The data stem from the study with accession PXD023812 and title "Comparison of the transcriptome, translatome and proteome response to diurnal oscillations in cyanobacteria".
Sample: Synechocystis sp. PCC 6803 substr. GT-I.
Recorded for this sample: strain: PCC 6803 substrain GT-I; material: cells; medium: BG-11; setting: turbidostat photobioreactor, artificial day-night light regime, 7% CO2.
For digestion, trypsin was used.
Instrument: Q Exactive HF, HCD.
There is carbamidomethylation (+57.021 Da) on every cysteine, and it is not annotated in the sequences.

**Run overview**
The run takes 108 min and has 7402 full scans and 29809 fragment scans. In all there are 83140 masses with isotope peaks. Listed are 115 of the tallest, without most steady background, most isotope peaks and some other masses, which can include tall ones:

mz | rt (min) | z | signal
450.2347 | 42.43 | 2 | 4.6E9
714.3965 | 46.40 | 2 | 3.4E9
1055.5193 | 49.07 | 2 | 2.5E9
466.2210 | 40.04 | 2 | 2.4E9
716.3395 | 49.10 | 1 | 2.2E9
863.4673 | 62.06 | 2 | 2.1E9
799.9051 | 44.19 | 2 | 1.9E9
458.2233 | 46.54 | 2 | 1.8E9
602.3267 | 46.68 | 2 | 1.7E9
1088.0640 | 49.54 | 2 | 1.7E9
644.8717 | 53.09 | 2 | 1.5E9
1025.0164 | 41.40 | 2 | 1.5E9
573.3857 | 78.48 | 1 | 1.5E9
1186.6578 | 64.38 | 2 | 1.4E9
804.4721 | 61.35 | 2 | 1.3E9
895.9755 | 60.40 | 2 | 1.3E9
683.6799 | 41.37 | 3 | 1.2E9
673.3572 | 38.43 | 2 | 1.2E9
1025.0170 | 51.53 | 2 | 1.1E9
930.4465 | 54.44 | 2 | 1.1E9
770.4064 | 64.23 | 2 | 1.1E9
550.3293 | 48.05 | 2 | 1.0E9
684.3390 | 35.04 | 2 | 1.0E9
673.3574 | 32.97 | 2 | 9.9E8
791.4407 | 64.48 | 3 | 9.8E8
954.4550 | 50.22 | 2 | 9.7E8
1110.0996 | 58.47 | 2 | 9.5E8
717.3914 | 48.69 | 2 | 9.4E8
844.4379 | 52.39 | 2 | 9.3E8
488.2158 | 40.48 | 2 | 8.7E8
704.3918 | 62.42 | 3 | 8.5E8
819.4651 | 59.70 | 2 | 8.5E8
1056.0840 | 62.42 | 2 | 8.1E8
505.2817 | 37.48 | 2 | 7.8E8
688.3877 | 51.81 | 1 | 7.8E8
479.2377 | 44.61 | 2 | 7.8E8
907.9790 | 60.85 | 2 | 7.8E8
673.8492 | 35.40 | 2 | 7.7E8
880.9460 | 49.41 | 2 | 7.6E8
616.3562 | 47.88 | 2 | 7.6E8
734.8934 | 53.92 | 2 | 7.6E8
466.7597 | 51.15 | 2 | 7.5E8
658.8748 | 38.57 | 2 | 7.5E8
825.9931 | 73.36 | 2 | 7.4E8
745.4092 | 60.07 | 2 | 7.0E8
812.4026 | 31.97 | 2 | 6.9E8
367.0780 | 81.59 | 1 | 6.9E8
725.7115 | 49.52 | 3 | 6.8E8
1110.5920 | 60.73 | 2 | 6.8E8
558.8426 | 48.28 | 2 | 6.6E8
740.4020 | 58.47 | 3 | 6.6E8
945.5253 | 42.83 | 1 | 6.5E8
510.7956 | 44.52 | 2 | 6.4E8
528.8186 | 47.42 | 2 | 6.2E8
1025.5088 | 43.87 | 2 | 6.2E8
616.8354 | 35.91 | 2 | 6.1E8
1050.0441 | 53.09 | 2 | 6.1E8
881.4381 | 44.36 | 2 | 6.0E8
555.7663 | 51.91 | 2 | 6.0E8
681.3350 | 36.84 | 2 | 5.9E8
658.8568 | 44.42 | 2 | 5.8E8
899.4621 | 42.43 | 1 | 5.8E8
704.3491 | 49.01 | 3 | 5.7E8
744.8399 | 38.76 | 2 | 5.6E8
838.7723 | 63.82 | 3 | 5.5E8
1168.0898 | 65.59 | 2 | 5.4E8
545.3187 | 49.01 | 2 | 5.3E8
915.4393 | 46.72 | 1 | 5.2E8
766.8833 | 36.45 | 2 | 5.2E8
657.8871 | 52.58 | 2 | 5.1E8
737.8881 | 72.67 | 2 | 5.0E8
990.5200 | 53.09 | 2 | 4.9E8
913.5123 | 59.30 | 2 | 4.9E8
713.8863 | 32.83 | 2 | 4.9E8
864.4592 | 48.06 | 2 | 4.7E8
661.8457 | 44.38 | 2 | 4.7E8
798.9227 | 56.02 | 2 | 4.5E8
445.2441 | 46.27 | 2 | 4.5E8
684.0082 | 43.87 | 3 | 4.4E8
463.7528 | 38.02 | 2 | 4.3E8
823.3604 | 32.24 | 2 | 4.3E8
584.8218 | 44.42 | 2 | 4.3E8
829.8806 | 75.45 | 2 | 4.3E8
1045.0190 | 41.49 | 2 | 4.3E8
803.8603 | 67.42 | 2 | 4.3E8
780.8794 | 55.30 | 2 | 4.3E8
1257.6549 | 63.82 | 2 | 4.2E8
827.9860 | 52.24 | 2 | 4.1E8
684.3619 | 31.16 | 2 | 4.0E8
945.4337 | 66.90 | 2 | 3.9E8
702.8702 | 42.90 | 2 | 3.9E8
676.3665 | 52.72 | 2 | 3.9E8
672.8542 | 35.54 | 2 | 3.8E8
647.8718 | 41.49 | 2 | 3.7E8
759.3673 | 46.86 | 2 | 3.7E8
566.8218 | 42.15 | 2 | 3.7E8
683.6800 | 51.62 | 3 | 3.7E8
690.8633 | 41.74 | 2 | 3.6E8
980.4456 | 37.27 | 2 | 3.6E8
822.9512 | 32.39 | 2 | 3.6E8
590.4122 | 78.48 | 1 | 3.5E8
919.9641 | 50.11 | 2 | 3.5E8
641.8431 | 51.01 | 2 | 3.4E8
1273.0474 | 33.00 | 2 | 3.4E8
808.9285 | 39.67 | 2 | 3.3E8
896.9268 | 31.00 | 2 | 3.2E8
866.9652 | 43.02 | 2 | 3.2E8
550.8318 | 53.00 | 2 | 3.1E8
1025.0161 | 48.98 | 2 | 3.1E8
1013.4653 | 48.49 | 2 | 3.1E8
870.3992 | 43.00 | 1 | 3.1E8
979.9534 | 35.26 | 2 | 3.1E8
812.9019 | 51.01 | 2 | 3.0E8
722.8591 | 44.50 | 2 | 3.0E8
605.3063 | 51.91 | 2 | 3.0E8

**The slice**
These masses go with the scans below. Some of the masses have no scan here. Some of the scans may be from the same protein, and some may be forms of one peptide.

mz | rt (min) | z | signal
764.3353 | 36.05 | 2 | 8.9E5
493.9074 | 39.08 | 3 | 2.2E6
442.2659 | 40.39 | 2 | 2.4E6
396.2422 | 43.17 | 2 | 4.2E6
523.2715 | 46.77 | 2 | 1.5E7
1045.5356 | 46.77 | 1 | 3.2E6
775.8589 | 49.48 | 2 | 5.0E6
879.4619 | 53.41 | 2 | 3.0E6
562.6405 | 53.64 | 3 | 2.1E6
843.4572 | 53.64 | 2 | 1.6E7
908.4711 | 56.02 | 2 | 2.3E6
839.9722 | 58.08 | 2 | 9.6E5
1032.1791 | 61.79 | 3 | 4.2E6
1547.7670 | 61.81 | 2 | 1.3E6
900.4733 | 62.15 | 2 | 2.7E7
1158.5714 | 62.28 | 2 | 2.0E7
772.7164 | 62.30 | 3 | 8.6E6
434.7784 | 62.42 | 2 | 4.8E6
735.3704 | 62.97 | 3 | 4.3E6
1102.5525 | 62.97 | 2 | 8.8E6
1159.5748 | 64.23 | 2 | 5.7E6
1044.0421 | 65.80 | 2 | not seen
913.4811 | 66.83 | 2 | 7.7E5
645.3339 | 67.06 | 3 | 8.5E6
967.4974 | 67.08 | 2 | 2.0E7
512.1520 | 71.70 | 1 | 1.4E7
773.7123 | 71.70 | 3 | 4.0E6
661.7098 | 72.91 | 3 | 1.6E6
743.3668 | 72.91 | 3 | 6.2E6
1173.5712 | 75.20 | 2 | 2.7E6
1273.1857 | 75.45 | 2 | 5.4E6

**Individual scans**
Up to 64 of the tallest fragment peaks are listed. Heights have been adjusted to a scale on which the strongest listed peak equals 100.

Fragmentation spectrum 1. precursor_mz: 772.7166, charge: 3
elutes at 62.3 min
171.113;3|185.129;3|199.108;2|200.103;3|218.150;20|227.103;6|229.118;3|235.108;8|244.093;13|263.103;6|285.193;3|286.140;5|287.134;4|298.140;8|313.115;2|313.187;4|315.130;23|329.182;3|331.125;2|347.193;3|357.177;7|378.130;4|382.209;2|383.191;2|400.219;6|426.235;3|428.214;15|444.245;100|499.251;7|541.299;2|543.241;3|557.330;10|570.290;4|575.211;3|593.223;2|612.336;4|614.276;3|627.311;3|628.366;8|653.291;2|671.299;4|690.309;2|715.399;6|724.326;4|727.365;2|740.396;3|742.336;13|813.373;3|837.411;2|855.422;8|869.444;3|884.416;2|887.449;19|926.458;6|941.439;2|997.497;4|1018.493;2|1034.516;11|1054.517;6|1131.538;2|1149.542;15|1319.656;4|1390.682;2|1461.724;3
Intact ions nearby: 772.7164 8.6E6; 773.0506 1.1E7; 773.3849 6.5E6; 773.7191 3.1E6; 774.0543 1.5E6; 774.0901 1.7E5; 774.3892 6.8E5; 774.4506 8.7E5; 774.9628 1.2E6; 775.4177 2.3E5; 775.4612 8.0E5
Ion assignments: 171.113 = int GI, 185.129 = int AI, 199.108 = int PE-CO, 200.103 = int QA, 218.150 = y2, 227.103 = int PE, 229.118 = int ID, 235.108 = int DF-CO, 244.093 = b3, 263.103 = int DF, 286.140 = int GID, 287.134 = a4, 298.140 = int PEA, 313.187 = int QAI, 315.130 = b4, 329.182 = y3-H2O, 331.125 = int DGSA, 347.193 = y3, 357.177 = int IDQ, 378.130 = int DFD, 400.219 = a5, 426.235 = y4-H2O, 428.214 = b5, 444.245 = y4, 543.241 = b6, 557.330 = y5, 628.366 = y6, 653.291 = b7-H2O, 671.299 = b7, 715.399 = y7, 724.326 = b8-H2O, 742.336 = b8, 837.411 = b9-H2O, 855.422 = b9, 869.444 = y9-H2O, 887.449 = y9, 926.458 = b10, 997.497 = b11, 1034.516 = y10, 1054.517 = b12, 1131.538 = y11-H2O, 1149.542 = y11, 1319.656 = y13, 1390.682 = y14, 1461.724 = y15
Rank 1: GADAIDQAIAAGIDFDGSAIPEAK, probability 99%
Protein: Ssr1528 protein (ssr1528, P74769)

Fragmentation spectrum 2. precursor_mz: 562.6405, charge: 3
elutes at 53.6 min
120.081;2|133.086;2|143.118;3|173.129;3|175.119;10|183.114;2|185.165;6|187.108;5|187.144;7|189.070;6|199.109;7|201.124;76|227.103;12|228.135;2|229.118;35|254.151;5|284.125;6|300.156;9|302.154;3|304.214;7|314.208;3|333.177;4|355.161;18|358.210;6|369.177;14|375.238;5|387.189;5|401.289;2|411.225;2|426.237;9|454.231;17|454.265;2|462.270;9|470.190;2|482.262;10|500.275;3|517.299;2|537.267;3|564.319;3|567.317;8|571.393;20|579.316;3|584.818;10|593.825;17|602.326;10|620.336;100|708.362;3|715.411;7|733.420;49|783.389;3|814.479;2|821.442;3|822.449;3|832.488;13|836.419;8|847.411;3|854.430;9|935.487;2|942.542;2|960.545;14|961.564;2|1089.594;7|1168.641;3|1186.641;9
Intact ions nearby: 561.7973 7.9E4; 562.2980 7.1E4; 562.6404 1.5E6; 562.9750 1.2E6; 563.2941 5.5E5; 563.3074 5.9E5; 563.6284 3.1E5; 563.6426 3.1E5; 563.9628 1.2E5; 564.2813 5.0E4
Ion assignments: 175.119 = y1, 199.109 = int PE-CO, 201.124 = a2, 227.103 = int PE, 228.135 = int GAV, 229.118 = b2, 284.125 = int PEG, 300.156 = b3, 302.154 = y6-NH3 2+, 355.161 = int PEGA, 358.210 = y3-NH3, 369.177 = b4-H2O, 375.238 = y3, 387.189 = b4, 454.231 = int PEGAV, 462.270 = y4, 482.262 = b5-H2O, 500.275 = b5, 567.317 = int PEGAVI, 579.316 = b6-H2O, 584.818 = y12-H2O 2+, 593.825 = y12 2+, 602.326 = y6-H2O, 620.336 = y6, 708.362 = b7-H2O, 715.411 = y7-H2O, 733.420 = y7, 783.389 = b8, 814.479 = y8-H2O, 832.488 = y8, 836.419 = b9-H2O, 854.430 = b9, 935.487 = b10-H2O, 942.542 = y10-H2O, 960.545 = y10, 1089.594 = y11, 1168.641 = y12-H2O, 1186.641 = y12
Rank 1: DLASLPEGAVIGTSSLR, probability 99%
Protein: Porphobilinogen deaminase (hemC, P73660)

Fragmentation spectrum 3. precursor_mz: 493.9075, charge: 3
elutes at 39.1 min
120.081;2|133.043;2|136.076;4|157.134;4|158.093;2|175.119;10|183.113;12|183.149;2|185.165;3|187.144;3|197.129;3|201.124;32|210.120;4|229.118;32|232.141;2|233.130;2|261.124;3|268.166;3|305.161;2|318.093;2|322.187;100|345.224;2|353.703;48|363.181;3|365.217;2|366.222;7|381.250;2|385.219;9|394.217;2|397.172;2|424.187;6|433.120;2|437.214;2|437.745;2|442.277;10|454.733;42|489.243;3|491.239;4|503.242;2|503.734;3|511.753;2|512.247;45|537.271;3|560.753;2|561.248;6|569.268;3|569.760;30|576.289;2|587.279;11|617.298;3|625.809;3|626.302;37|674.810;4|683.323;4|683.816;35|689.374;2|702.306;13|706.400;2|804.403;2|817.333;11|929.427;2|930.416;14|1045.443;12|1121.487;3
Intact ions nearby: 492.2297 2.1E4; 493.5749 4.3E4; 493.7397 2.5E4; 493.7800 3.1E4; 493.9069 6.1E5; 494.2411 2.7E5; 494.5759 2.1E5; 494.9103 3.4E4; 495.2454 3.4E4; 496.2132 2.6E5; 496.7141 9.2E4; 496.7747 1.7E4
Ion assignments: 120.081 = imm F, 158.093 = y1-NH3, 175.119 = y1, 201.124 = a2, 229.118 = b2, 305.161 = y2-NH3, 318.093 = int N[+0.9840]N[+0.9840]S, 322.187 = y2, 353.703 = y5 2+, 385.219 = int DIR, 433.120 = int N[+0.9840]N[+0.9840]SD, 437.214 = y3, 454.733 = y7 2+, 503.242 = y8-H2O 2+, 503.734 = y8-NH3 2+, 512.247 = y8 2+, 560.753 = y9-H2O 2+, 561.248 = y9-NH3 2+, 569.760 = y9 2+, 576.289 = y4-NH3, 617.298 = y10-H2O 2+, 626.302 = y10 2+, 674.810 = y11-H2O 2+, 683.816 = y11 2+, 689.374 = y5-NH3, 706.400 = y5, 804.403 = y6-NH3, 1121.487 = y9-NH3
Rank 1: IDLN[+0.9840]N[+0.9840]SDIRDFR, probability 99%
Protein: Photosystem II extrinsic protein U (psbU, Q55332)

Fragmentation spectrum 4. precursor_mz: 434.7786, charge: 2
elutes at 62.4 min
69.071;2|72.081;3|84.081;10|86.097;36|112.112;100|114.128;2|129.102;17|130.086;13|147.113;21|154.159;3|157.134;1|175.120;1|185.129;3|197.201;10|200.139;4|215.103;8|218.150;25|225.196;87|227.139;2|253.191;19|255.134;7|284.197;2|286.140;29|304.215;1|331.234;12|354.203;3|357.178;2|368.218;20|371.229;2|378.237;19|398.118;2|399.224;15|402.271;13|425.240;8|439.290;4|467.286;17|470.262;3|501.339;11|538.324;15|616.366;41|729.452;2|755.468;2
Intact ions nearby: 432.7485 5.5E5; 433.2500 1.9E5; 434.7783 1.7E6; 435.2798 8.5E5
Ion assignments: 72.081 = imm V, 84.081 = imm K-NH3, 86.097 = imm L/I, 112.112 = a1, 129.102 = y1-H2O, 130.086 = y1-NH3, 147.113 = y1, 157.134 = int AL-CO, 185.129 = int AL, 200.139 = y2-H2O, 215.103 = int DV, 218.150 = y2, 225.196 = a2, 253.191 = b2, 284.197 = int VAL, 286.140 = int DVA, 331.234 = y3, 368.218 = b3, 399.224 = int LDVA, 402.271 = y4, 439.290 = a4, 467.286 = b4, 501.339 = y5, 538.324 = b5, 616.366 = y6, 729.452 = y7
Rank 1: [+26.0157]-ILDVALAK, probability 90%
Protein: Porphobilinogen deaminase (hemC, P73660)

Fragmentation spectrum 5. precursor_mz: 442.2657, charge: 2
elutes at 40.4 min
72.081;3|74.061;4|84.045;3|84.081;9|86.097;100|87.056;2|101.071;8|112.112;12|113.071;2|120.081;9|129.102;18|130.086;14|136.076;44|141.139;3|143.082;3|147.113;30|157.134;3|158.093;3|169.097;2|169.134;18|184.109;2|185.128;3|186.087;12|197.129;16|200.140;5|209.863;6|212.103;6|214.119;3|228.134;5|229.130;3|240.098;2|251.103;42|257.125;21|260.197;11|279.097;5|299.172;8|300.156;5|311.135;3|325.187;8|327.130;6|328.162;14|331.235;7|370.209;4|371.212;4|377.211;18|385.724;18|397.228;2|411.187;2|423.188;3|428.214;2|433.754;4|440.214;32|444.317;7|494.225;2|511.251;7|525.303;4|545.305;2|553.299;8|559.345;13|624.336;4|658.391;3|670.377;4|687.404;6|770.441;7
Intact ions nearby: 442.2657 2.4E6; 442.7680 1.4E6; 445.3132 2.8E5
Ion assignments: none
Rank 1: none found

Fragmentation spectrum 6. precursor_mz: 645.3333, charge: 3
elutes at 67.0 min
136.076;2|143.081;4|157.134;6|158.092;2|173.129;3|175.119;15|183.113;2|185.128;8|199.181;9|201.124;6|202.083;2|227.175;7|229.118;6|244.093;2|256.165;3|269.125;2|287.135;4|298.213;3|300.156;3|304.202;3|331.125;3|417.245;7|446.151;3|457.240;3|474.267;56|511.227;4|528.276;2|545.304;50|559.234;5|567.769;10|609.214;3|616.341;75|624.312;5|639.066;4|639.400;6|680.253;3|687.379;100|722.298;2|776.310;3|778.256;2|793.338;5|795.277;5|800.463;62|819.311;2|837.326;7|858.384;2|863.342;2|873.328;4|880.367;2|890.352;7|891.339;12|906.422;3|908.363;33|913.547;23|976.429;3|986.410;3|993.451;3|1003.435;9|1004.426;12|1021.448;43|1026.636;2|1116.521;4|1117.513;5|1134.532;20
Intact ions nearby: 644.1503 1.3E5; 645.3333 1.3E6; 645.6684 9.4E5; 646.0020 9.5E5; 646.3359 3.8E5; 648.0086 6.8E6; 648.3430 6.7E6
Ion assignments: 136.076 = imm Y, 143.081 = int AA, 157.134 = int AI-CO, 158.092 = y1-NH3, 175.119 = y1, 185.128 = int AI, 199.181 = int II-CO, 201.124 = a2, 202.083 = int SN, 227.175 = int II, 229.118 = b2, 244.093 = int NE, 256.165 = int LAA, 287.135 = y2-NH3, 298.213 = int AII, 300.156 = int DAI, 331.125 = int SNE, 417.245 = y3, 446.151 = int DSNE, 457.240 = y4-NH3, 474.267 = y4, 528.276 = y5-NH3, 545.304 = y5, 559.234 = b5, 616.341 = y6, 687.379 = y7, 722.298 = b6, 800.463 = y8, 819.311 = b7-H2O, 837.326 = b7, 880.367 = a8, 890.352 = b8-H2O, 891.339 = b8-NH3, 908.363 = b8, 913.547 = y9, 993.451 = a9, 1003.435 = b9-H2O, 1004.426 = b9-NH3, 1021.448 = b9, 1026.636 = y10, 1116.521 = b10-H2O, 1117.513 = b10-NH3, 1134.532 = b10
Rank 1: LDSNEYDAIILAAAGLER, probability 99%
Protein: Porphobilinogen deaminase (hemC, P73660)

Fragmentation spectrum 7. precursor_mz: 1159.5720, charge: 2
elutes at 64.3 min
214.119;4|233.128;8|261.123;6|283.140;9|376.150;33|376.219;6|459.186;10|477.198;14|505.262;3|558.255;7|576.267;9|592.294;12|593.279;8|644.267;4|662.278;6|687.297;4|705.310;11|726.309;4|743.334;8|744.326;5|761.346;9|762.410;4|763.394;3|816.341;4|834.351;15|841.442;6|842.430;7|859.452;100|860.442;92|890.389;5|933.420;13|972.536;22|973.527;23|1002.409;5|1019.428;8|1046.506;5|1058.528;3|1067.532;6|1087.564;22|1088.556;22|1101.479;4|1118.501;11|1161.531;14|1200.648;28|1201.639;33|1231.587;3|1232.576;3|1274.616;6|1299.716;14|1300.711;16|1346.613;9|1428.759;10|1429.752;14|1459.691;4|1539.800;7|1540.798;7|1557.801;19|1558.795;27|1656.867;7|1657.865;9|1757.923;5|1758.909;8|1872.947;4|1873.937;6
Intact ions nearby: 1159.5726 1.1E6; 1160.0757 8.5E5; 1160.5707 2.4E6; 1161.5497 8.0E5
Ion assignments: 233.128 = int PY-CO, 261.123 = int PY, 283.140 = b3, 376.150 = int PYD, 376.219 = y3, 477.198 = int PYDT, 505.262 = y4, 576.267 = int PYDTV, 592.294 = y5, 644.267 = b6-H2O, 662.278 = b6, 705.310 = int PYDTVE, 743.334 = b7-H2O, 744.326 = b7-NH3, 761.346 = b7, 841.442 = y8-H2O, 842.430 = y8-NH3, 859.452 = y8, 890.389 = b8, 972.536 = y9, 1002.409 = b9-NH3, 1019.428 = b9, 1058.528 = y19-NH3 2+, 1087.564 = y10, 1101.479 = b10-NH3, 1118.501 = b10, 1200.648 = y11, 1231.587 = b11, 1299.716 = y12, 1300.711 = y12 M+1, 1346.613 = b12, 1428.759 = y13, 1429.752 = y13 M+1, 1459.691 = b13, 1539.800 = y14-H2O, 1540.798 = y14-H2O M+1, 1557.801 = y14, 1558.795 = y14 M+1, 1656.867 = y15, 1657.865 = y15 M+1, 1757.923 = y16, 1872.947 = y17, 1873.937 = y17 M+1
Rank 1: NAPYDTVEEVLDIPGLSETQK, probability 99%
Protein: Photosystem II extrinsic protein U (psbU, Q55332)

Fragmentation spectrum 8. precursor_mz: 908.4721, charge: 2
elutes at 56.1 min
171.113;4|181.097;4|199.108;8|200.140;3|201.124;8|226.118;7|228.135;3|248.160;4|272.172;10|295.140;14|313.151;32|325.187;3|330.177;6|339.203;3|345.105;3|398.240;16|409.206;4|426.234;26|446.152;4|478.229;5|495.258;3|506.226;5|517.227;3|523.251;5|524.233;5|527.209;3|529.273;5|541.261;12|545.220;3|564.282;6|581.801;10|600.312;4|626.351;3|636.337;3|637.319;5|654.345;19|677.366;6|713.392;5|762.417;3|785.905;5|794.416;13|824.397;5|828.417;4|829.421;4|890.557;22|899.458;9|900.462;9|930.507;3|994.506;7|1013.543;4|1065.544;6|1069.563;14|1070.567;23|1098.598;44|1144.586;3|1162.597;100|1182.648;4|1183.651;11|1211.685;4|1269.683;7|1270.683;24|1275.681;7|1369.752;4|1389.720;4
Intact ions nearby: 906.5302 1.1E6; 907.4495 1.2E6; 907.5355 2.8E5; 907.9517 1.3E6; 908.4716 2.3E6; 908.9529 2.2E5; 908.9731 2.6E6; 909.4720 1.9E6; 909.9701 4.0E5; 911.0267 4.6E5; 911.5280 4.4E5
Ion assignments: 171.113 = int GL, 181.097 = int PT-H2O, 199.108 = int PT, 200.140 = int NL-CO, 201.124 = a2, 226.118 = int PAG, 228.135 = int NL, 248.160 = y2, 295.140 = int PTN-H2O, 313.151 = int PTN, 325.187 = int NLP, 339.203 = int LPAG, 409.206 = b4-H2O, 426.234 = int LPTN, 523.251 = b5-H2O, 524.233 = b5-NH3, 541.261 = b5, 564.282 = y5, 581.801 = y11 2+, 626.351 = a6, 636.337 = b6-H2O, 637.319 = b6-NH3, 654.345 = b6, 677.366 = y6, 762.417 = y15-CH4SO 2+, 785.905 = y15-NH3 2+, 794.416 = y15 2+, 824.397 = y7, 899.458 = parent-H2O 2+, 930.507 = y9-CH4SO, 994.506 = y9, 1065.544 = y10, 1098.598 = y11-CH4SO, 1144.586 = y11-H2O, 1162.597 = y11, 1211.685 = y12-CH4SO, 1275.681 = y12, 1389.720 = y13
Rank 1: DLPTNLPAGLM[+15.9949]LGCVTK, probability 99%
Protein: Porphobilinogen deaminase (hemC, P73660)

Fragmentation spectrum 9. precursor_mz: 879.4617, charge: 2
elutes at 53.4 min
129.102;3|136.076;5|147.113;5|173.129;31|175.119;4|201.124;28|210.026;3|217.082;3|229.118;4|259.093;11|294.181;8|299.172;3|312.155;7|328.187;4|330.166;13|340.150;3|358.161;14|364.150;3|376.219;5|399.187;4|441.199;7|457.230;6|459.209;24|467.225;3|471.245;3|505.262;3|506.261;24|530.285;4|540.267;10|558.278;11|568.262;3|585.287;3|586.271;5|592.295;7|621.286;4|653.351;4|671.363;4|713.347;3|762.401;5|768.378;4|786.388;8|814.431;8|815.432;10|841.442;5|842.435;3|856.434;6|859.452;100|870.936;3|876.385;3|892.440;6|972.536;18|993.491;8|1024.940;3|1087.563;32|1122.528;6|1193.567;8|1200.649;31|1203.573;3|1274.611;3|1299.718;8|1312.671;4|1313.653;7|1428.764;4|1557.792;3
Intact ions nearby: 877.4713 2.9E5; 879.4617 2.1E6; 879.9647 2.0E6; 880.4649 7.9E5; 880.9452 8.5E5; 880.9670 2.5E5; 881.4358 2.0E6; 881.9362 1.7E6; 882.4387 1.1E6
Against scan 7, this peptide measures about 560.22 Da lighter. The peaks in common include that scan's y5, y8, y9, y10, y11, y12, y13 and y14. Moved by the same mass: scan 7's b7 to 201.124 (b2 here), b8 to 330.166 (b3 here), b9 to 459.209 (b4 here), b10 to 558.278 (b5 here), b11 to 671.363 (b6 here).
Ion assignments: 129.102 = y1-H2O, 147.113 = y1, 173.129 = a2, 201.124 = b2, 217.082 = int SE, 229.118 = int VE, 259.093 = int EE, 312.155 = b3-H2O, 328.187 = int VLD, 330.166 = b3, 340.150 = int VEE-H2O, 358.161 = int VEE, 376.219 = y3, 441.199 = b4-H2O, 457.230 = int VEEV, 459.209 = b4, 471.245 = int EEVL, 505.262 = y4, 530.285 = a5, 540.267 = b5-H2O, 558.278 = b5, 585.287 = int PGLSET, 592.295 = y5, 653.351 = b6-H2O, 671.363 = b6, 762.401 = y7, 768.378 = b7-H2O, 786.388 = b7, 841.442 = y8-H2O, 859.452 = y8, 972.536 = y9, 1087.563 = y10, 1200.649 = y11, 1299.718 = y12, 1428.764 = y13, 1557.792 = y14
Rank 1: TVEEVLDIPGLSETQK, probability 99%
Protein: Photosystem II extrinsic protein U (psbU, Q55332)

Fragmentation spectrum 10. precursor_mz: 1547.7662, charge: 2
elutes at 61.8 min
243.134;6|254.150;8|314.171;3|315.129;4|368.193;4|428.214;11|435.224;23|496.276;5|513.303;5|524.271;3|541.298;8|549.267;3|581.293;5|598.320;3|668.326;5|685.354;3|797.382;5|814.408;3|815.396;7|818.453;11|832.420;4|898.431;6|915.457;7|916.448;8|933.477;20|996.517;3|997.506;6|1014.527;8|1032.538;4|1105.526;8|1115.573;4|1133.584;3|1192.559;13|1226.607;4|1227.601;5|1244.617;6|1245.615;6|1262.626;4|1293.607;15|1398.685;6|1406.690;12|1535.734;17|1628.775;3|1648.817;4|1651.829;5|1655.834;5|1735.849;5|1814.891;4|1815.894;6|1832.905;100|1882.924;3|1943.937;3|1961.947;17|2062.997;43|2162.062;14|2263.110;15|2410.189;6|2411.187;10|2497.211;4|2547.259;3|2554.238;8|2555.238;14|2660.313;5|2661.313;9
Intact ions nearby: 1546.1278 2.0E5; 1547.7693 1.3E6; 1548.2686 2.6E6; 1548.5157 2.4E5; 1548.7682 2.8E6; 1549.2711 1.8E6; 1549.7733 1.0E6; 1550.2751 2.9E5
Ion assignments: 243.134 = b2, 254.150 = int PGV, 314.171 = b3, 315.129 = int EAN, 368.193 = int NPGV, 428.214 = b4, 435.224 = y4, 513.303 = a5, 524.271 = b5-NH3, 541.298 = b5, 549.267 = y5, 581.293 = b6-NH3, 598.320 = b6, 668.326 = b7-NH3, 685.354 = b7, 814.408 = b8-H2O, 815.396 = b8-NH3, 818.453 = y7, 832.420 = b8, 915.457 = b9-H2O, 916.448 = b9-NH3, 933.477 = b9, 1014.527 = b10-H2O, 1032.538 = b10, 1105.526 = y10, 1115.573 = b11-H2O, 1133.584 = b11, 1192.559 = y11, 1244.617 = b12-H2O, 1245.615 = b12-H2O M+1, 1262.626 = b12, 1293.607 = y12, 1398.685 = b27-H2O 2+, 1406.690 = y13, 1535.734 = y14, 1648.817 = y15, 1735.849 = y16, 1814.891 = y17-H2O, 1815.894 = y17-H2O M+1, 1832.905 = y17, 1943.937 = y18-H2O, 1961.947 = y18, 2062.997 = y19, 2162.062 = b21, 2263.110 = y21, 2410.189 = y22, 2411.187 = y22 M+1, 2497.211 = y23, 2554.238 = y24, 2555.238 = y24 M+1, 2660.313 = b25, 2661.313 = b25 M+1
Rank 1: LEANLGSFTVTEPSIELTSGDDRINPGVY, probability 99%
Protein: Photosystem II extrinsic protein U (psbU, Q55332)

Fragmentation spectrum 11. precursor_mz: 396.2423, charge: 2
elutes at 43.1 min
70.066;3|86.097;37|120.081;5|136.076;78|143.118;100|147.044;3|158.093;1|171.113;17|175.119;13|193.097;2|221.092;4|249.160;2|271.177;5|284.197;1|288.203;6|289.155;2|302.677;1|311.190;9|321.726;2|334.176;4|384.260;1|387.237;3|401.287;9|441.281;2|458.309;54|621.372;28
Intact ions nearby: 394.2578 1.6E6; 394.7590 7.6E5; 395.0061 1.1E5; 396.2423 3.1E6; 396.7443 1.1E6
Ion assignments: 86.097 = imm L/I, 136.076 = imm Y, 143.118 = a2, 158.093 = y1-NH3, 171.113 = b2, 175.119 = y1, 193.097 = int YG-CO, 221.092 = int YG, 271.177 = y2-NH3, 284.197 = int GLL, 288.203 = y2, 302.677 = y5-NH3 2+, 311.190 = y5 2+, 334.176 = b3, 384.260 = y3-NH3, 387.237 = parent-H2O 2+, 401.287 = y3, 441.281 = y4-NH3, 458.309 = y4, 621.372 = y5
Rank 1: GLYGLLR, probability 99%
Protein: Slr0443 protein (slr0443, P74379)

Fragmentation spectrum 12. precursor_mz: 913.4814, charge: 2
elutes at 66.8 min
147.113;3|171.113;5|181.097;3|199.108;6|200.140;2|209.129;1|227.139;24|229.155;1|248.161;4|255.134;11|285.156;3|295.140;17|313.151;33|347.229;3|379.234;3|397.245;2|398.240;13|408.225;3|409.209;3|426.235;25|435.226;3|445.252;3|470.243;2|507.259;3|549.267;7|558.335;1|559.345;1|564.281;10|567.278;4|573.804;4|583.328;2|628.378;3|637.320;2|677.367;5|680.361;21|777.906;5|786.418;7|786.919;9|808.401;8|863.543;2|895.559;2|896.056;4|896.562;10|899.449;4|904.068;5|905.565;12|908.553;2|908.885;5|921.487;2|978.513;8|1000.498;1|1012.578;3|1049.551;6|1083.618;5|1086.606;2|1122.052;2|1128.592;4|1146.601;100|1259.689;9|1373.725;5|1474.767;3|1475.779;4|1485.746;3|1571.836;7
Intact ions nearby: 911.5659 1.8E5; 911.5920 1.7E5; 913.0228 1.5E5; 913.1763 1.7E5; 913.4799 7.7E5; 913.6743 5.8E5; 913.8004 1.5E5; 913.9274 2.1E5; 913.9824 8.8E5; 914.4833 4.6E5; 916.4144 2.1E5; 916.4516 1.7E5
Relative to scan 8, this peptide measures about 10.02 Da heavier. Shared peaks include scan 8's y2, y5 and y6.
Ion assignments: 147.113 = y1, 171.113 = int GL, 181.097 = int PT-H2O, 199.108 = int PT, 227.139 = a2, 248.161 = y2, 255.134 = b2, 295.140 = int PTN-H2O, 313.151 = int PTN, 347.229 = y3, 426.235 = int LPTN, 435.226 = b4-H2O, 470.243 = int PAGLM, 507.259 = y4, 549.267 = b5-H2O, 564.281 = y5, 567.278 = b5, 573.804 = y11 2+, 583.328 = int PAGLML, 677.367 = y6, 680.361 = b6, 777.906 = y15-NH3 2+, 786.418 = y15 2+, 786.919 = y15 2+ M+1, 808.401 = y7, 921.487 = y8, 978.513 = y9, 1049.551 = y10, 1128.592 = y11-H2O, 1146.601 = y11, 1259.689 = y12, 1373.725 = y13, 1474.767 = y14, 1475.779 = y14 M+1, 1571.836 = y15
Rank 1: [+26.0157]-DLPTNLPAGLMLGCVTK, probability 85%; or another sequence or form, probability 15%
Protein: Porphobilinogen deaminase (hemC, P73660)

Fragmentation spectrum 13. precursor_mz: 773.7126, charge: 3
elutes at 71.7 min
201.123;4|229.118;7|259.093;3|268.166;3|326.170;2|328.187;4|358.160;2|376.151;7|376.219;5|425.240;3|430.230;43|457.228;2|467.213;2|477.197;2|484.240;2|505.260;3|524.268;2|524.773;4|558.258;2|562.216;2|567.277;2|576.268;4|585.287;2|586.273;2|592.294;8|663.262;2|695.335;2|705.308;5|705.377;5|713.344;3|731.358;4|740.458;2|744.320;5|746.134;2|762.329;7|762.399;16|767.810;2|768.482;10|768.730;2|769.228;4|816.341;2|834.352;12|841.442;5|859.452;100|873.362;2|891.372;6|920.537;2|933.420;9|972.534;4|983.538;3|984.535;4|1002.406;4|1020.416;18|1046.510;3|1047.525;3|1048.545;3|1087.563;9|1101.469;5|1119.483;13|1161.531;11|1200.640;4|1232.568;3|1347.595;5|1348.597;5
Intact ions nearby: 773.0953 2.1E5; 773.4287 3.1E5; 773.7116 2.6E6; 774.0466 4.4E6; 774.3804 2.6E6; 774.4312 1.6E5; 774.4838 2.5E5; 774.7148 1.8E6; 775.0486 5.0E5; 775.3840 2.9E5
Compared with scan 7, this peptide measures about 0.99 Da heavier. Recurring here: scan 7's y3, y4, y5, y8, y9, y10 and y11. Moved by the same mass: scan 7's b6 to 663.262, b7 to 762.329, b8 to 891.372, b9 to 1020.416, b10 to 1119.483.
Ion assignments: 201.123 = int TV, 229.118 = int VE, 259.093 = int EE, 268.166 = int IPG, 326.170 = int DIP, 328.187 = int VLD, 358.160 = int VEE, 376.151 = int PYD, 376.219 = y3, 430.230 = y8 2+, 457.228 = int VEEV, 477.197 = int PYDT, 484.240 = int PGLSE, 505.260 = y4, 562.216 = b5, 576.268 = int PYDTV, 585.287 = int PGLSET, 592.294 = y5, 663.262 = b6, 705.308 = int PYDTVE, 705.377 = y6, 744.320 = b7-H2O, 762.329 = b7, 762.399 = y7, 841.442 = y8-H2O, 859.452 = y8, 873.362 = b8-H2O, 891.372 = b8, 972.534 = y9, 1002.406 = b9-H2O, 1020.416 = b9, 1087.563 = y10, 1101.469 = b10-H2O, 1119.483 = b10, 1200.640 = y11, 1232.568 = b11, 1347.595 = b12, 1348.597 = b12 M+1
Rank 1: N[+0.9840]APYDTVEEVLDIPGLSETQK, probability 98%
Protein: Photosystem II extrinsic protein U (psbU, Q55332)

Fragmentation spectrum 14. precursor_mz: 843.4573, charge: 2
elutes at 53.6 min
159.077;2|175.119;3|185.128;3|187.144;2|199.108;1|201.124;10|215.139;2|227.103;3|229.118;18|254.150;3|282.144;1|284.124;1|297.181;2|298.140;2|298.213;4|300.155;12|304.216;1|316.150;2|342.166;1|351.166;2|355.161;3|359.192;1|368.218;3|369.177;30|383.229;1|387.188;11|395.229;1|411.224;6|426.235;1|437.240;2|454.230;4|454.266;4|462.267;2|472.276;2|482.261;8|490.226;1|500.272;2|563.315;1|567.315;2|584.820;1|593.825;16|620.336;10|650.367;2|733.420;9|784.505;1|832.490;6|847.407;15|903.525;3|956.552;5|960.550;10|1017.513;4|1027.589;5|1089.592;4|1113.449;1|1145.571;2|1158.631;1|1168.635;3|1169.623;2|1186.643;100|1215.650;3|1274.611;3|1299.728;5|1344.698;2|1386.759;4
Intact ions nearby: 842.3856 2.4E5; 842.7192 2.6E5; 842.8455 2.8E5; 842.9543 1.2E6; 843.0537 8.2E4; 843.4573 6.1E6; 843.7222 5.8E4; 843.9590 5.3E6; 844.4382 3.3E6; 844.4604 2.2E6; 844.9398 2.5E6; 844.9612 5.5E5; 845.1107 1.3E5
Same neutral mass as scan 2, at another charge and at about the same time. The peaks in common include scan 2's y4, y6, y7, y8, y10, y11, y12 and y12 2+.
Ion assignments: 159.077 = int AS, 175.119 = y1, 185.128 = int LA, 199.108 = int PE-CO, 201.124 = a2, 227.103 = int PE, 229.118 = b2, 282.144 = b3-H2O, 284.124 = int PEG, 300.155 = b3, 355.161 = int PEGA, 359.192 = a4, 369.177 = b4-H2O, 387.188 = b4, 454.230 = int PEGAV, 462.267 = y4, 472.276 = a5, 482.261 = b5-H2O, 500.272 = b5, 563.315 = y5, 567.315 = int PEGAVI, 584.820 = y12-H2O 2+, 593.825 = y12 2+, 620.336 = y6, 650.367 = y13 2+, 733.420 = y7, 832.490 = y8, 903.525 = y9, 960.550 = y10, 1089.592 = y11, 1168.635 = y12-H2O, 1169.623 = y12-NH3, 1186.643 = y12, 1299.728 = y13, 1386.759 = y14
Rank 1: DLASLPEGAVIGTSSLR, probability 99%
Protein: Porphobilinogen deaminase (hemC, P73660)
Probable co-eluting peptide: TLEEGMAGDNVGLLLR, charge 2, m/z 844.44; its peaks: 215.139 = b2, 784.505 = y7, 956.552 = y9, 1027.589 = y10, 1158.631 = y11, 1215.650 = y12, 1344.698 = y13

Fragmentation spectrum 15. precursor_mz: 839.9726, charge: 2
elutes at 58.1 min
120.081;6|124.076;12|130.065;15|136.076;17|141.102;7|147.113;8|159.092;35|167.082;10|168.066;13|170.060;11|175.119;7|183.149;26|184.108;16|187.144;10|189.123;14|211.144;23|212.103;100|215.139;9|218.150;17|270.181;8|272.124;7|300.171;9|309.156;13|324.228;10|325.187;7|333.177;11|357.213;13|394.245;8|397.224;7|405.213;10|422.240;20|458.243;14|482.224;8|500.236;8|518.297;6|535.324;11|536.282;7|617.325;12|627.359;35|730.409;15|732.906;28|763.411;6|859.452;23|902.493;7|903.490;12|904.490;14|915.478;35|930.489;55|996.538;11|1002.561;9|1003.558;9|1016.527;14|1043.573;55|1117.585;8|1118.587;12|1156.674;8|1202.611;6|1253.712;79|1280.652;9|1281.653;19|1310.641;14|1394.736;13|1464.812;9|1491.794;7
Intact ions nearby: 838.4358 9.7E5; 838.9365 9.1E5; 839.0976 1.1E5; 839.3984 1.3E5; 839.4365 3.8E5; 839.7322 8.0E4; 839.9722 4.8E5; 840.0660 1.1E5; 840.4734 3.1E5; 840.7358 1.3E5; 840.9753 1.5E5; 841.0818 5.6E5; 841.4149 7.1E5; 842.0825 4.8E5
Ion assignments: 147.113 = y1, 187.144 = a2, 215.139 = b2, 218.150 = y2, 309.156 = int PNP, 324.228 = int PIL, 325.187 = int NPI, 333.177 = y3, 422.240 = int PNPI, 535.324 = int PNPIL, 617.325 = y6, 627.359 = y12 2+, 730.409 = y7, 732.906 = y14 2+, 859.452 = y8, 930.489 = y9, 1043.573 = y10, 1253.712 = y12, 1464.812 = y14
Rank 1: LTPNPILAELNAVDAK, probability 99%
Protein: Photosystem II extrinsic protein U (psbU, Q55332)

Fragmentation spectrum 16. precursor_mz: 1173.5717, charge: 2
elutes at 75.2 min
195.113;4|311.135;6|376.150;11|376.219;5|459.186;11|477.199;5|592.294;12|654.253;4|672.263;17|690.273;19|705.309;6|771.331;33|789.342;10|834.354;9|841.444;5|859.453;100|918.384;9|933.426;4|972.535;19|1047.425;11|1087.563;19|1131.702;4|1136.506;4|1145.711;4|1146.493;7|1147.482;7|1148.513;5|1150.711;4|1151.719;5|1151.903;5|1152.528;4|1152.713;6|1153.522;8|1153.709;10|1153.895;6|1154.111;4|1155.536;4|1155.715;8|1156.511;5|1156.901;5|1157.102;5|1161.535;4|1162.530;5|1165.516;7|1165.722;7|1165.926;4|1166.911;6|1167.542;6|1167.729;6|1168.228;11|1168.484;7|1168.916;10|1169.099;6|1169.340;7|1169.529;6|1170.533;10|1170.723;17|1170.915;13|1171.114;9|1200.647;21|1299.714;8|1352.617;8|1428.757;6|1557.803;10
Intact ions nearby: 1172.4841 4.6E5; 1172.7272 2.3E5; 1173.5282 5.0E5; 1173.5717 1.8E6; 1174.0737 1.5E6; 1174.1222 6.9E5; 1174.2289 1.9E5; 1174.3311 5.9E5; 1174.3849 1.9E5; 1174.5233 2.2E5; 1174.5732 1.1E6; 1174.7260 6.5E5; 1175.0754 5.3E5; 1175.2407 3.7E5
Compared with scan 7, this peptide measures about 28.00 Da heavier. Shared peaks include scan 7's y5, y8, y9, y10, y11, y12, y13 and y14. Shifted by that mass: that scan's b3 to 311.135, b6 to 690.273, b7 to 789.342, b8 to 918.384, b9 to 1047.425.
Ion assignments: 311.135 = b3, 376.150 = int PYD, 376.219 = y3, 477.199 = int PYDT, 592.294 = y5, 672.263 = b6-H2O, 690.273 = b6, 705.309 = int PYDTVE, 771.331 = b7-H2O, 789.342 = b7, 841.444 = y8-H2O, 859.453 = y8, 918.384 = b8, 972.535 = y9, 1047.425 = b9, 1087.563 = y10, 1146.493 = b10, 1200.647 = y11, 1299.714 = y12, 1428.757 = y13, 1557.803 = y14
Rank 1: [+27.9949]-NAPYDTVEEVLDIPGLSETQK, probability 90%
Protein: Photosystem II extrinsic protein U (psbU, Q55332)

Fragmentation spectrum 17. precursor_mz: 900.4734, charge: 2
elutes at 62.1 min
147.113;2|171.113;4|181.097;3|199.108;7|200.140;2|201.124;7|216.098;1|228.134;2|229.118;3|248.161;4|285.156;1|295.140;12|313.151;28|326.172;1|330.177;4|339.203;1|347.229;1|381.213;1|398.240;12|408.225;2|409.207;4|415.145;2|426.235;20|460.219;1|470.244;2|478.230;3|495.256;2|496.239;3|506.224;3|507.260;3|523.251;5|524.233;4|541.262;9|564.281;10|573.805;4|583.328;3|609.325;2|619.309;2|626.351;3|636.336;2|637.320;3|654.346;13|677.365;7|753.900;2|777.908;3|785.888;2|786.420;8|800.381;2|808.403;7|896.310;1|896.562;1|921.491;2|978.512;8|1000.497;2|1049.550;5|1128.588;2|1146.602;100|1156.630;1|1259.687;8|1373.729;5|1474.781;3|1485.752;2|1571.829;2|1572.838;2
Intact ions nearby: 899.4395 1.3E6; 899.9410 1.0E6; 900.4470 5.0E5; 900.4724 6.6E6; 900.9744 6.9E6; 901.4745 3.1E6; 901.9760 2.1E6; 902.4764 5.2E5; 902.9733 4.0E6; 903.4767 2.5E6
Compared with scan 8, this peptide measures about 16.00 Da lighter. The peaks in common include that scan's b5, b6, y2, y5 and y6. Moved by the same mass, divided by the ion's charge: scan 8's y7 to 808.403, y9 to 978.512, y10 to 1049.550, y11 to 1146.602, y11 2+ to 573.805.
Ion assignments: 147.113 = y1, 171.113 = int GL, 181.097 = int PT-H2O, 199.108 = int PT, 200.140 = int NL-CO, 201.124 = a2, 216.098 = int TN, 228.134 = int NL, 229.118 = b2, 248.161 = y2, 295.140 = int PTN-H2O, 313.151 = int PTN, 326.172 = b3, 339.203 = int LPAG, 347.229 = y3, 409.207 = b4-H2O, 426.235 = int LPTN, 470.244 = int PAGLM, 507.260 = y4, 523.251 = b5-H2O, 524.233 = b5-NH3, 541.262 = b5, 564.281 = y5, 573.805 = y11 2+, 583.328 = int PAGLML, 626.351 = a6, 636.336 = b6-H2O, 637.320 = b6-NH3, 654.346 = b6, 677.365 = y6, 777.908 = y15-NH3 2+, 786.420 = y15 2+, 808.403 = y7, 921.491 = y8, 978.512 = y9, 1049.550 = y10, 1128.588 = y11-H2O, 1146.602 = y11, 1259.687 = y12, 1373.729 = y13, 1474.781 = y14, 1571.829 = y15, 1572.838 = y15 M+1
Rank 1: DLPTNLPAGLMLGCVTK, probability 99%
Protein: Porphobilinogen deaminase (hemC, P73660)

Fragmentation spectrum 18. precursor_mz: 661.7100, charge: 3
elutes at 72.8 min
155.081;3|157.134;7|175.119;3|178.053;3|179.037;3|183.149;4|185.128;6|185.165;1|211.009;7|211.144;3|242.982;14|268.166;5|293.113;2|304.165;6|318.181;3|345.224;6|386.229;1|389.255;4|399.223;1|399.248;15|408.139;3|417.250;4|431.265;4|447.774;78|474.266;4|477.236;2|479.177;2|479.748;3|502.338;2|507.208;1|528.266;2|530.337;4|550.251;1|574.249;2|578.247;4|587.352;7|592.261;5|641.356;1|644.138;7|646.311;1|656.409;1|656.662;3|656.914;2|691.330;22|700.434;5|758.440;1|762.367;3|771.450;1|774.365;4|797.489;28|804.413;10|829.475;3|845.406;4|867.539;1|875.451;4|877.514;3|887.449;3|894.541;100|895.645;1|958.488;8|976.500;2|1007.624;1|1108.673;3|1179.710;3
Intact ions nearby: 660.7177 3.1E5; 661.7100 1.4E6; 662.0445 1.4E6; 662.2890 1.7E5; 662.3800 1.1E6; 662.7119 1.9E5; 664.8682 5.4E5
Ion assignments: 157.134 = a2, 175.119 = y1, 183.149 = int IP-CO, 185.128 = b2, 211.144 = int IP, 293.113 = int YE, 345.224 = y3, 399.223 = int DVIA, 399.248 = y7 2+, 408.139 = int YED, 447.774 = y8 2+, 474.266 = y4, 477.236 = b4, 479.177 = int AYED, 507.208 = int YEDV, 574.249 = b5-H2O, 587.352 = y5, 592.261 = b5, 691.330 = b6, 700.434 = y6, 797.489 = y7, 804.413 = b7, 875.451 = b8, 877.514 = y8-NH3, 894.541 = y8, 958.488 = b9-H2O, 976.500 = b9, 1007.624 = y9, 1108.673 = y10, 1179.710 = y11
Rank 1: LAYEDVIATIPPLIEGLR, probability 99%
Protein: Slr1098 protein (slr1098, P72742)

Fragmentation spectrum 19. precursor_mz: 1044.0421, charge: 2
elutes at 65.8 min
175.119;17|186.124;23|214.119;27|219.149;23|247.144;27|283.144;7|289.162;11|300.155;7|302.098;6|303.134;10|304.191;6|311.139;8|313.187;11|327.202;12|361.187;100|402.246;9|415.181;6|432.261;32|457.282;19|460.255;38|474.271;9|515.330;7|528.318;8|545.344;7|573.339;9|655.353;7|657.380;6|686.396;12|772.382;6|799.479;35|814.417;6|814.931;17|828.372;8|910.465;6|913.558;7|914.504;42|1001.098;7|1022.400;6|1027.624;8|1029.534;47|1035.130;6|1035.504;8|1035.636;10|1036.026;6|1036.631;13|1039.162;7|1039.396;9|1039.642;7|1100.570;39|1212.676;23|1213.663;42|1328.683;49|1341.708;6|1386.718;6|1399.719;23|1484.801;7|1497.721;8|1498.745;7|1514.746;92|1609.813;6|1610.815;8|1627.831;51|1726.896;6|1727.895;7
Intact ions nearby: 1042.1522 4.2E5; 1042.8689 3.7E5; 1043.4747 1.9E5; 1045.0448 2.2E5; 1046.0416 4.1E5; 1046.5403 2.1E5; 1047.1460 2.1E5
Ion assignments: 175.119 = y1, 186.124 = int VN-CO, 214.119 = int VN, 219.149 = a2, 247.144 = b2, 289.162 = y2, 300.155 = int LN[+0.9840]A, 302.098 = int N[+0.9840]AD, 313.187 = int VNV, 327.202 = int NVL, 361.187 = b3, 402.246 = y3, 415.181 = int LN[+0.9840]AD, 432.261 = a4, 460.255 = b4, 515.330 = y4, 545.344 = a5, 573.339 = b5, 686.396 = y6, 799.479 = y7, 814.417 = y15 2+, 914.504 = y8, 1029.534 = y9, 1100.570 = y10, 1213.663 = y11, 1328.683 = y12, 1399.719 = y13, 1497.721 = y14-NH3, 1514.746 = y14, 1609.813 = y15-H2O, 1610.815 = y15-NH3, 1627.831 = y15, 1726.896 = y16, 1727.895 = y16 M+1
Rank 1: FVNVLN[+0.9840]ADLAN[+0.9840]DLGNLLNR, probability 99%
Protein: Methionine--tRNA ligase (metG, Q55729)

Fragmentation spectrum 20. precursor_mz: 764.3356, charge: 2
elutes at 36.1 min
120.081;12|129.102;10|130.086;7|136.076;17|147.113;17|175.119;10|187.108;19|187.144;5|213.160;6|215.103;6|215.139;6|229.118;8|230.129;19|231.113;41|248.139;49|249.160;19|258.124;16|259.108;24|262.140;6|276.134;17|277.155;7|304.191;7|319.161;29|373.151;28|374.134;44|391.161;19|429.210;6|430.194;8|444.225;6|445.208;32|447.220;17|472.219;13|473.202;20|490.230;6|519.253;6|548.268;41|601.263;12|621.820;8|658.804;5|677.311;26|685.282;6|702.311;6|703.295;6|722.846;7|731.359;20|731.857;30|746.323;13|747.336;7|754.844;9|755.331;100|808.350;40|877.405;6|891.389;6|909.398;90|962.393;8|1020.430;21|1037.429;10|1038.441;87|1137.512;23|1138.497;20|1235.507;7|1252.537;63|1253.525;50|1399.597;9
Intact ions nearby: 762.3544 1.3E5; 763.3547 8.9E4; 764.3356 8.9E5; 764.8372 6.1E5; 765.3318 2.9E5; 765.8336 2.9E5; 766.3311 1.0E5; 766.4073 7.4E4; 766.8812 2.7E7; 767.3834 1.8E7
Ion assignments: 120.081 = imm F, 129.102 = y1-H2O, 130.086 = y1-NH3, 147.113 = y1, 187.108 = int DV-CO, 215.103 = int DV, 229.118 = int VE, 248.139 = a2, 258.124 = b2-H2O, 259.108 = b2-NH3, 262.140 = y2, 276.134 = b2, 319.161 = y3, 373.151 = b3-H2O, 374.134 = b3-NH3, 391.161 = b3, 429.210 = y4-H2O, 430.194 = y4-NH3, 447.220 = y4, 472.219 = b4-H2O, 473.202 = b4-NH3, 490.230 = b4, 548.268 = y5, 601.263 = b5-H2O, 677.311 = y6, 702.311 = b6-H2O, 703.295 = b6-NH3, 755.331 = parent-H2O 2+, 808.350 = y7, 891.389 = y8-H2O, 909.398 = y8, 962.393 = b8-H2O, 1020.430 = y9-H2O, 1038.441 = y9, 1137.512 = y10, 1235.507 = y11-NH3, 1252.537 = y11, 1399.597 = y12
Rank 1: QFDVETMETQGDK, probability 99%
Protein: Porphobilinogen deaminase (hemC, P73660)

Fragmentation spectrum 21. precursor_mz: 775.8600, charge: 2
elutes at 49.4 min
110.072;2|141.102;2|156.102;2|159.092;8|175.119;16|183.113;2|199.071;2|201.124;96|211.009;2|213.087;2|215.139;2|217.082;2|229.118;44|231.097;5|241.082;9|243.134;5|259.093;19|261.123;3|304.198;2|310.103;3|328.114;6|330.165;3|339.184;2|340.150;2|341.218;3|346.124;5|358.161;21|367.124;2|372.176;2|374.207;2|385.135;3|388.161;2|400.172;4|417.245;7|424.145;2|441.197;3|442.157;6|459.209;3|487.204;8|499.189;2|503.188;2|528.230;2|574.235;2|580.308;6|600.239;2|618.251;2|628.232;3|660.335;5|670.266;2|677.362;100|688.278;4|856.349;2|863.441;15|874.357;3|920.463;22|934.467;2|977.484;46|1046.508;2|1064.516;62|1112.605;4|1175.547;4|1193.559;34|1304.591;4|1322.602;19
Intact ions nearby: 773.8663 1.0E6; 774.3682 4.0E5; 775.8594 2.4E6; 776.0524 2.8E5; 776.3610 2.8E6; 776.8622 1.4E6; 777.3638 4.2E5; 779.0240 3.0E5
Ion assignments: 159.092 = imm W, 175.119 = y1, 199.071 = int ES-H2O, 201.124 = a2, 215.139 = int IE-CO, 217.082 = int ES, 229.118 = b2, 231.097 = int EE-CO, 241.082 = int EE-H2O, 243.134 = int IE, 259.093 = int EE, 261.123 = int PY, 328.114 = int EES-H2O, 330.165 = a3, 340.150 = b3-H2O, 346.124 = int EES, 358.161 = b3, 372.176 = int IEE, 374.207 = int PYI, 388.161 = int SGGW, 417.245 = y3, 459.209 = a4, 487.204 = b4, 574.235 = b5, 580.308 = y4, 660.335 = y5-NH3, 670.266 = b7-H2O, 677.362 = y5, 688.278 = b7, 856.349 = b8-H2O, 863.441 = y6, 874.357 = b8, 920.463 = y7, 977.484 = y8, 1046.508 = y9-H2O, 1064.516 = y9, 1175.547 = y10-H2O, 1193.559 = y10, 1304.591 = y11-H2O, 1322.602 = y11
Rank 1: DIEESGGWPYIER, probability 99%
Protein: Slr0443 protein (slr0443, P74379)

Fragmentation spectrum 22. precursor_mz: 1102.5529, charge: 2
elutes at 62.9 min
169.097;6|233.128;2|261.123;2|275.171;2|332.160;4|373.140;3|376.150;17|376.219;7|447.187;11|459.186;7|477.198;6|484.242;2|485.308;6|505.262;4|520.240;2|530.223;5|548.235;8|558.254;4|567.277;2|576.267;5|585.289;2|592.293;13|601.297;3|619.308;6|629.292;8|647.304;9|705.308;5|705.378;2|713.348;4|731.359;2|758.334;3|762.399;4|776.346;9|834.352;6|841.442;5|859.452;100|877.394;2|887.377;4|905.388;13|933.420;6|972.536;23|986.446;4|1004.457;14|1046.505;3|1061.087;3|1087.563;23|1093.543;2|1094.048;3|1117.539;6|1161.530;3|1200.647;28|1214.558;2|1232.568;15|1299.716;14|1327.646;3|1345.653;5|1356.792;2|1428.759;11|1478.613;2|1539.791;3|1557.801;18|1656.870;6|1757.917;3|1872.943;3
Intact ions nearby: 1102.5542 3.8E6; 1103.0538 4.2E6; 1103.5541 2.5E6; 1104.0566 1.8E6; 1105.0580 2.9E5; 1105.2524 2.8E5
Relative to scan 7, this peptide measures about 114.04 Da lighter. Shared peaks include that scan's y10, y11, y12, y13, y14, y15, y16 and y17. Moved by the same mass: that scan's b3 to 169.097 (b2 here), b6 to 548.235 (b5 here), b7 to 647.304 (b6 here), b8 to 776.346 (b7 here), b9 to 905.388 (b8 here).
Ion assignments: 169.097 = b2, 233.128 = int PY-CO, 261.123 = int PY, 275.171 = y2, 332.160 = b3, 376.150 = int PYD, 376.219 = y3, 447.187 = b4, 477.198 = int PYDT, 484.242 = int PGLSE, 505.262 = y4, 520.240 = a5, 530.223 = b5-H2O, 548.235 = b5, 576.267 = int PYDTV, 585.289 = int PGLSET, 592.293 = y5, 619.308 = a6, 629.292 = b6-H2O, 647.304 = b6, 705.308 = int PYDTVE, 705.378 = y6, 758.334 = b7-H2O, 762.399 = y7, 776.346 = b7, 841.442 = y8-H2O, 859.452 = y8, 877.394 = a8, 887.377 = b8-H2O, 905.388 = b8, 972.536 = y9, 986.446 = b9-H2O, 1004.457 = b9, 1087.563 = y10, 1093.543 = parent-H2O 2+, 1094.048 = parent-NH3 2+, 1117.539 = b10, 1200.647 = y11, 1214.558 = b11-H2O, 1232.568 = b11, 1299.716 = y12, 1327.646 = b12-H2O, 1345.653 = b12, 1428.759 = y13, 1539.791 = y14-H2O, 1557.801 = y14, 1656.870 = y15, 1757.917 = y16, 1872.943 = y17
Rank 1: APYDTVEEVLDIPGLSETQK, probability 99%
Protein: Photosystem II extrinsic protein U (psbU, Q55332)

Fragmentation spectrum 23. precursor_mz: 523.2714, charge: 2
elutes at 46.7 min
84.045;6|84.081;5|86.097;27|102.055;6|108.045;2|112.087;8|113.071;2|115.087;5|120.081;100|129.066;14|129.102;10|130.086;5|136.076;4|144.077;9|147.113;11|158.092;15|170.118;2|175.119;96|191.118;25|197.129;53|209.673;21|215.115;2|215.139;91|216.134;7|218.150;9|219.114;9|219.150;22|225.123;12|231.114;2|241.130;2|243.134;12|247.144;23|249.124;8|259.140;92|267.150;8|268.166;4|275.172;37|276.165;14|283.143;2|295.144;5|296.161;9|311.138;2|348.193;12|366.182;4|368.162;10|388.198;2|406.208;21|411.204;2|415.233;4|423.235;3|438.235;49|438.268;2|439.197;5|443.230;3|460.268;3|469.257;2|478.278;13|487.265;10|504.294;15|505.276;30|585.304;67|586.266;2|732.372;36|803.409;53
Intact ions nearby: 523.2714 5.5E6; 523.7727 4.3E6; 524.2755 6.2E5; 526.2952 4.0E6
Ion assignments: 84.045 = imm E-H2O, 84.081 = imm K-NH3, 86.097 = imm L/I, 102.055 = a1, 120.081 = imm F, 129.066 = int GA, 129.102 = y1-H2O, 130.086 = y1-NH3, 136.076 = imm Y, 147.113 = y1, 191.118 = int AF-CO, 215.139 = a2, 218.150 = y2, 219.114 = int AF, 225.123 = b2-H2O, 243.134 = b2, 267.150 = int FF-CO, 275.172 = y3, 283.143 = int FY-CO, 295.144 = int FF, 296.161 = b3-H2O, 311.138 = int FY, 366.182 = int AFF, 368.162 = int FYG, 438.235 = y4, 439.197 = int FYGA, 443.230 = b4-H2O, 585.304 = y5, 732.372 = y6, 803.409 = y7
Rank 1: EIAFFYGAK, probability 99%
Protein: Ssr1528 protein (ssr1528, P74769)

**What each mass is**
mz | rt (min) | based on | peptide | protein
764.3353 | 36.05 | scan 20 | QFDVETMETQGDK | hemC
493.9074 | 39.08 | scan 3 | IDLN[+0.9840]N[+0.9840]SDIRDFR | psbU
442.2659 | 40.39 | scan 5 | unlabelled | -
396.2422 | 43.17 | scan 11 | GLYGLLR | Slr0443 protein (P74379)
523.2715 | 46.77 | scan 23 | EIAFFYGAK | Ssr1528 protein (P74769)
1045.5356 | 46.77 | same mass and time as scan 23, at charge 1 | EIAFFYGAK | Ssr1528 protein (P74769)
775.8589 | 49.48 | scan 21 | DIEESGGWPYIER | Slr0443 protein (P74379)
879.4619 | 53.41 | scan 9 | TVEEVLDIPGLSETQK | psbU
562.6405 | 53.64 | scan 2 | DLASLPEGAVIGTSSLR | hemC
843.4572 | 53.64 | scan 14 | DLASLPEGAVIGTSSLR | hemC
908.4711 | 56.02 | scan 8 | DLPTNLPAGLM[+15.9949]LGCVTK | hemC
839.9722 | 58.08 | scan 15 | LTPNPILAELNAVDAK | psbU
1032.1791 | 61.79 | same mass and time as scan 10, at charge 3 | LEANLGSFTVTEPSIELTSGDDRINPGVY | psbU
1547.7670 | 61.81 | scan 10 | LEANLGSFTVTEPSIELTSGDDRINPGVY | psbU
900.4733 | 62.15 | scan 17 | DLPTNLPAGLMLGCVTK | hemC
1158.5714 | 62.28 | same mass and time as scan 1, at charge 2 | GADAIDQAIAAGIDFDGSAIPEAK | Ssr1528 protein (P74769)
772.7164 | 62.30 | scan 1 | GADAIDQAIAAGIDFDGSAIPEAK | Ssr1528 protein (P74769)
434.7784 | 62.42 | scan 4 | [+26.0157]-ILDVALAK | hemC
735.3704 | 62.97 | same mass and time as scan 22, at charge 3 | APYDTVEEVLDIPGLSETQK | psbU
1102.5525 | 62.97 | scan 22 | APYDTVEEVLDIPGLSETQK | psbU
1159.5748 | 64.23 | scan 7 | NAPYDTVEEVLDIPGLSETQK | psbU
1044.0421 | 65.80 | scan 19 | FVNVLN[+0.9840]ADLAN[+0.9840]DLGNLLNR | metG
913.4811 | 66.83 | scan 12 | [+26.0157]-DLPTNLPAGLMLGCVTK | hemC
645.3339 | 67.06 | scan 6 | LDSNEYDAIILAAAGLER | hemC
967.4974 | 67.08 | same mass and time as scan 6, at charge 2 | LDSNEYDAIILAAAGLER | hemC
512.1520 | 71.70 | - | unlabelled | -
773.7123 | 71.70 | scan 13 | N[+0.9840]APYDTVEEVLDIPGLSETQK | psbU
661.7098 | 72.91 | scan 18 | LAYEDVIATIPPLIEGLR | Slr1098 protein (P72742)
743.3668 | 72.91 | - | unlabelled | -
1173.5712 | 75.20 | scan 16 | [+27.9949]-NAPYDTVEEVLDIPGLSETQK | psbU
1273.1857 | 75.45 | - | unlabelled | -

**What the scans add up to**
- Scans 1 and 23: 2 peptides of Ssr1528 protein (ssr1528, P74769). These scans cover residues 7-30 and 86-94 of its 94 residues.
- Scans 2, 4, 6, 8, 12, 14, 17 and 20: 5 peptides of Porphobilinogen deaminase (hemC, P73660). These scans cover residues 39-59, 88-104, 122-138 and 166-183 of its 320 residues.
- Scans 3, 7, 9, 10, 13, 15, 16 and 22: 6 peptides of Photosystem II extrinsic protein U (psbU, Q55332). These scans cover residues 29-44, 53-64, 80-100 and 103-131 of its 131 residues.
- Scans 11 and 21: 2 peptides of Slr0443 protein (slr0443, P74379). These scans cover residues 81-100 of its 125 residues.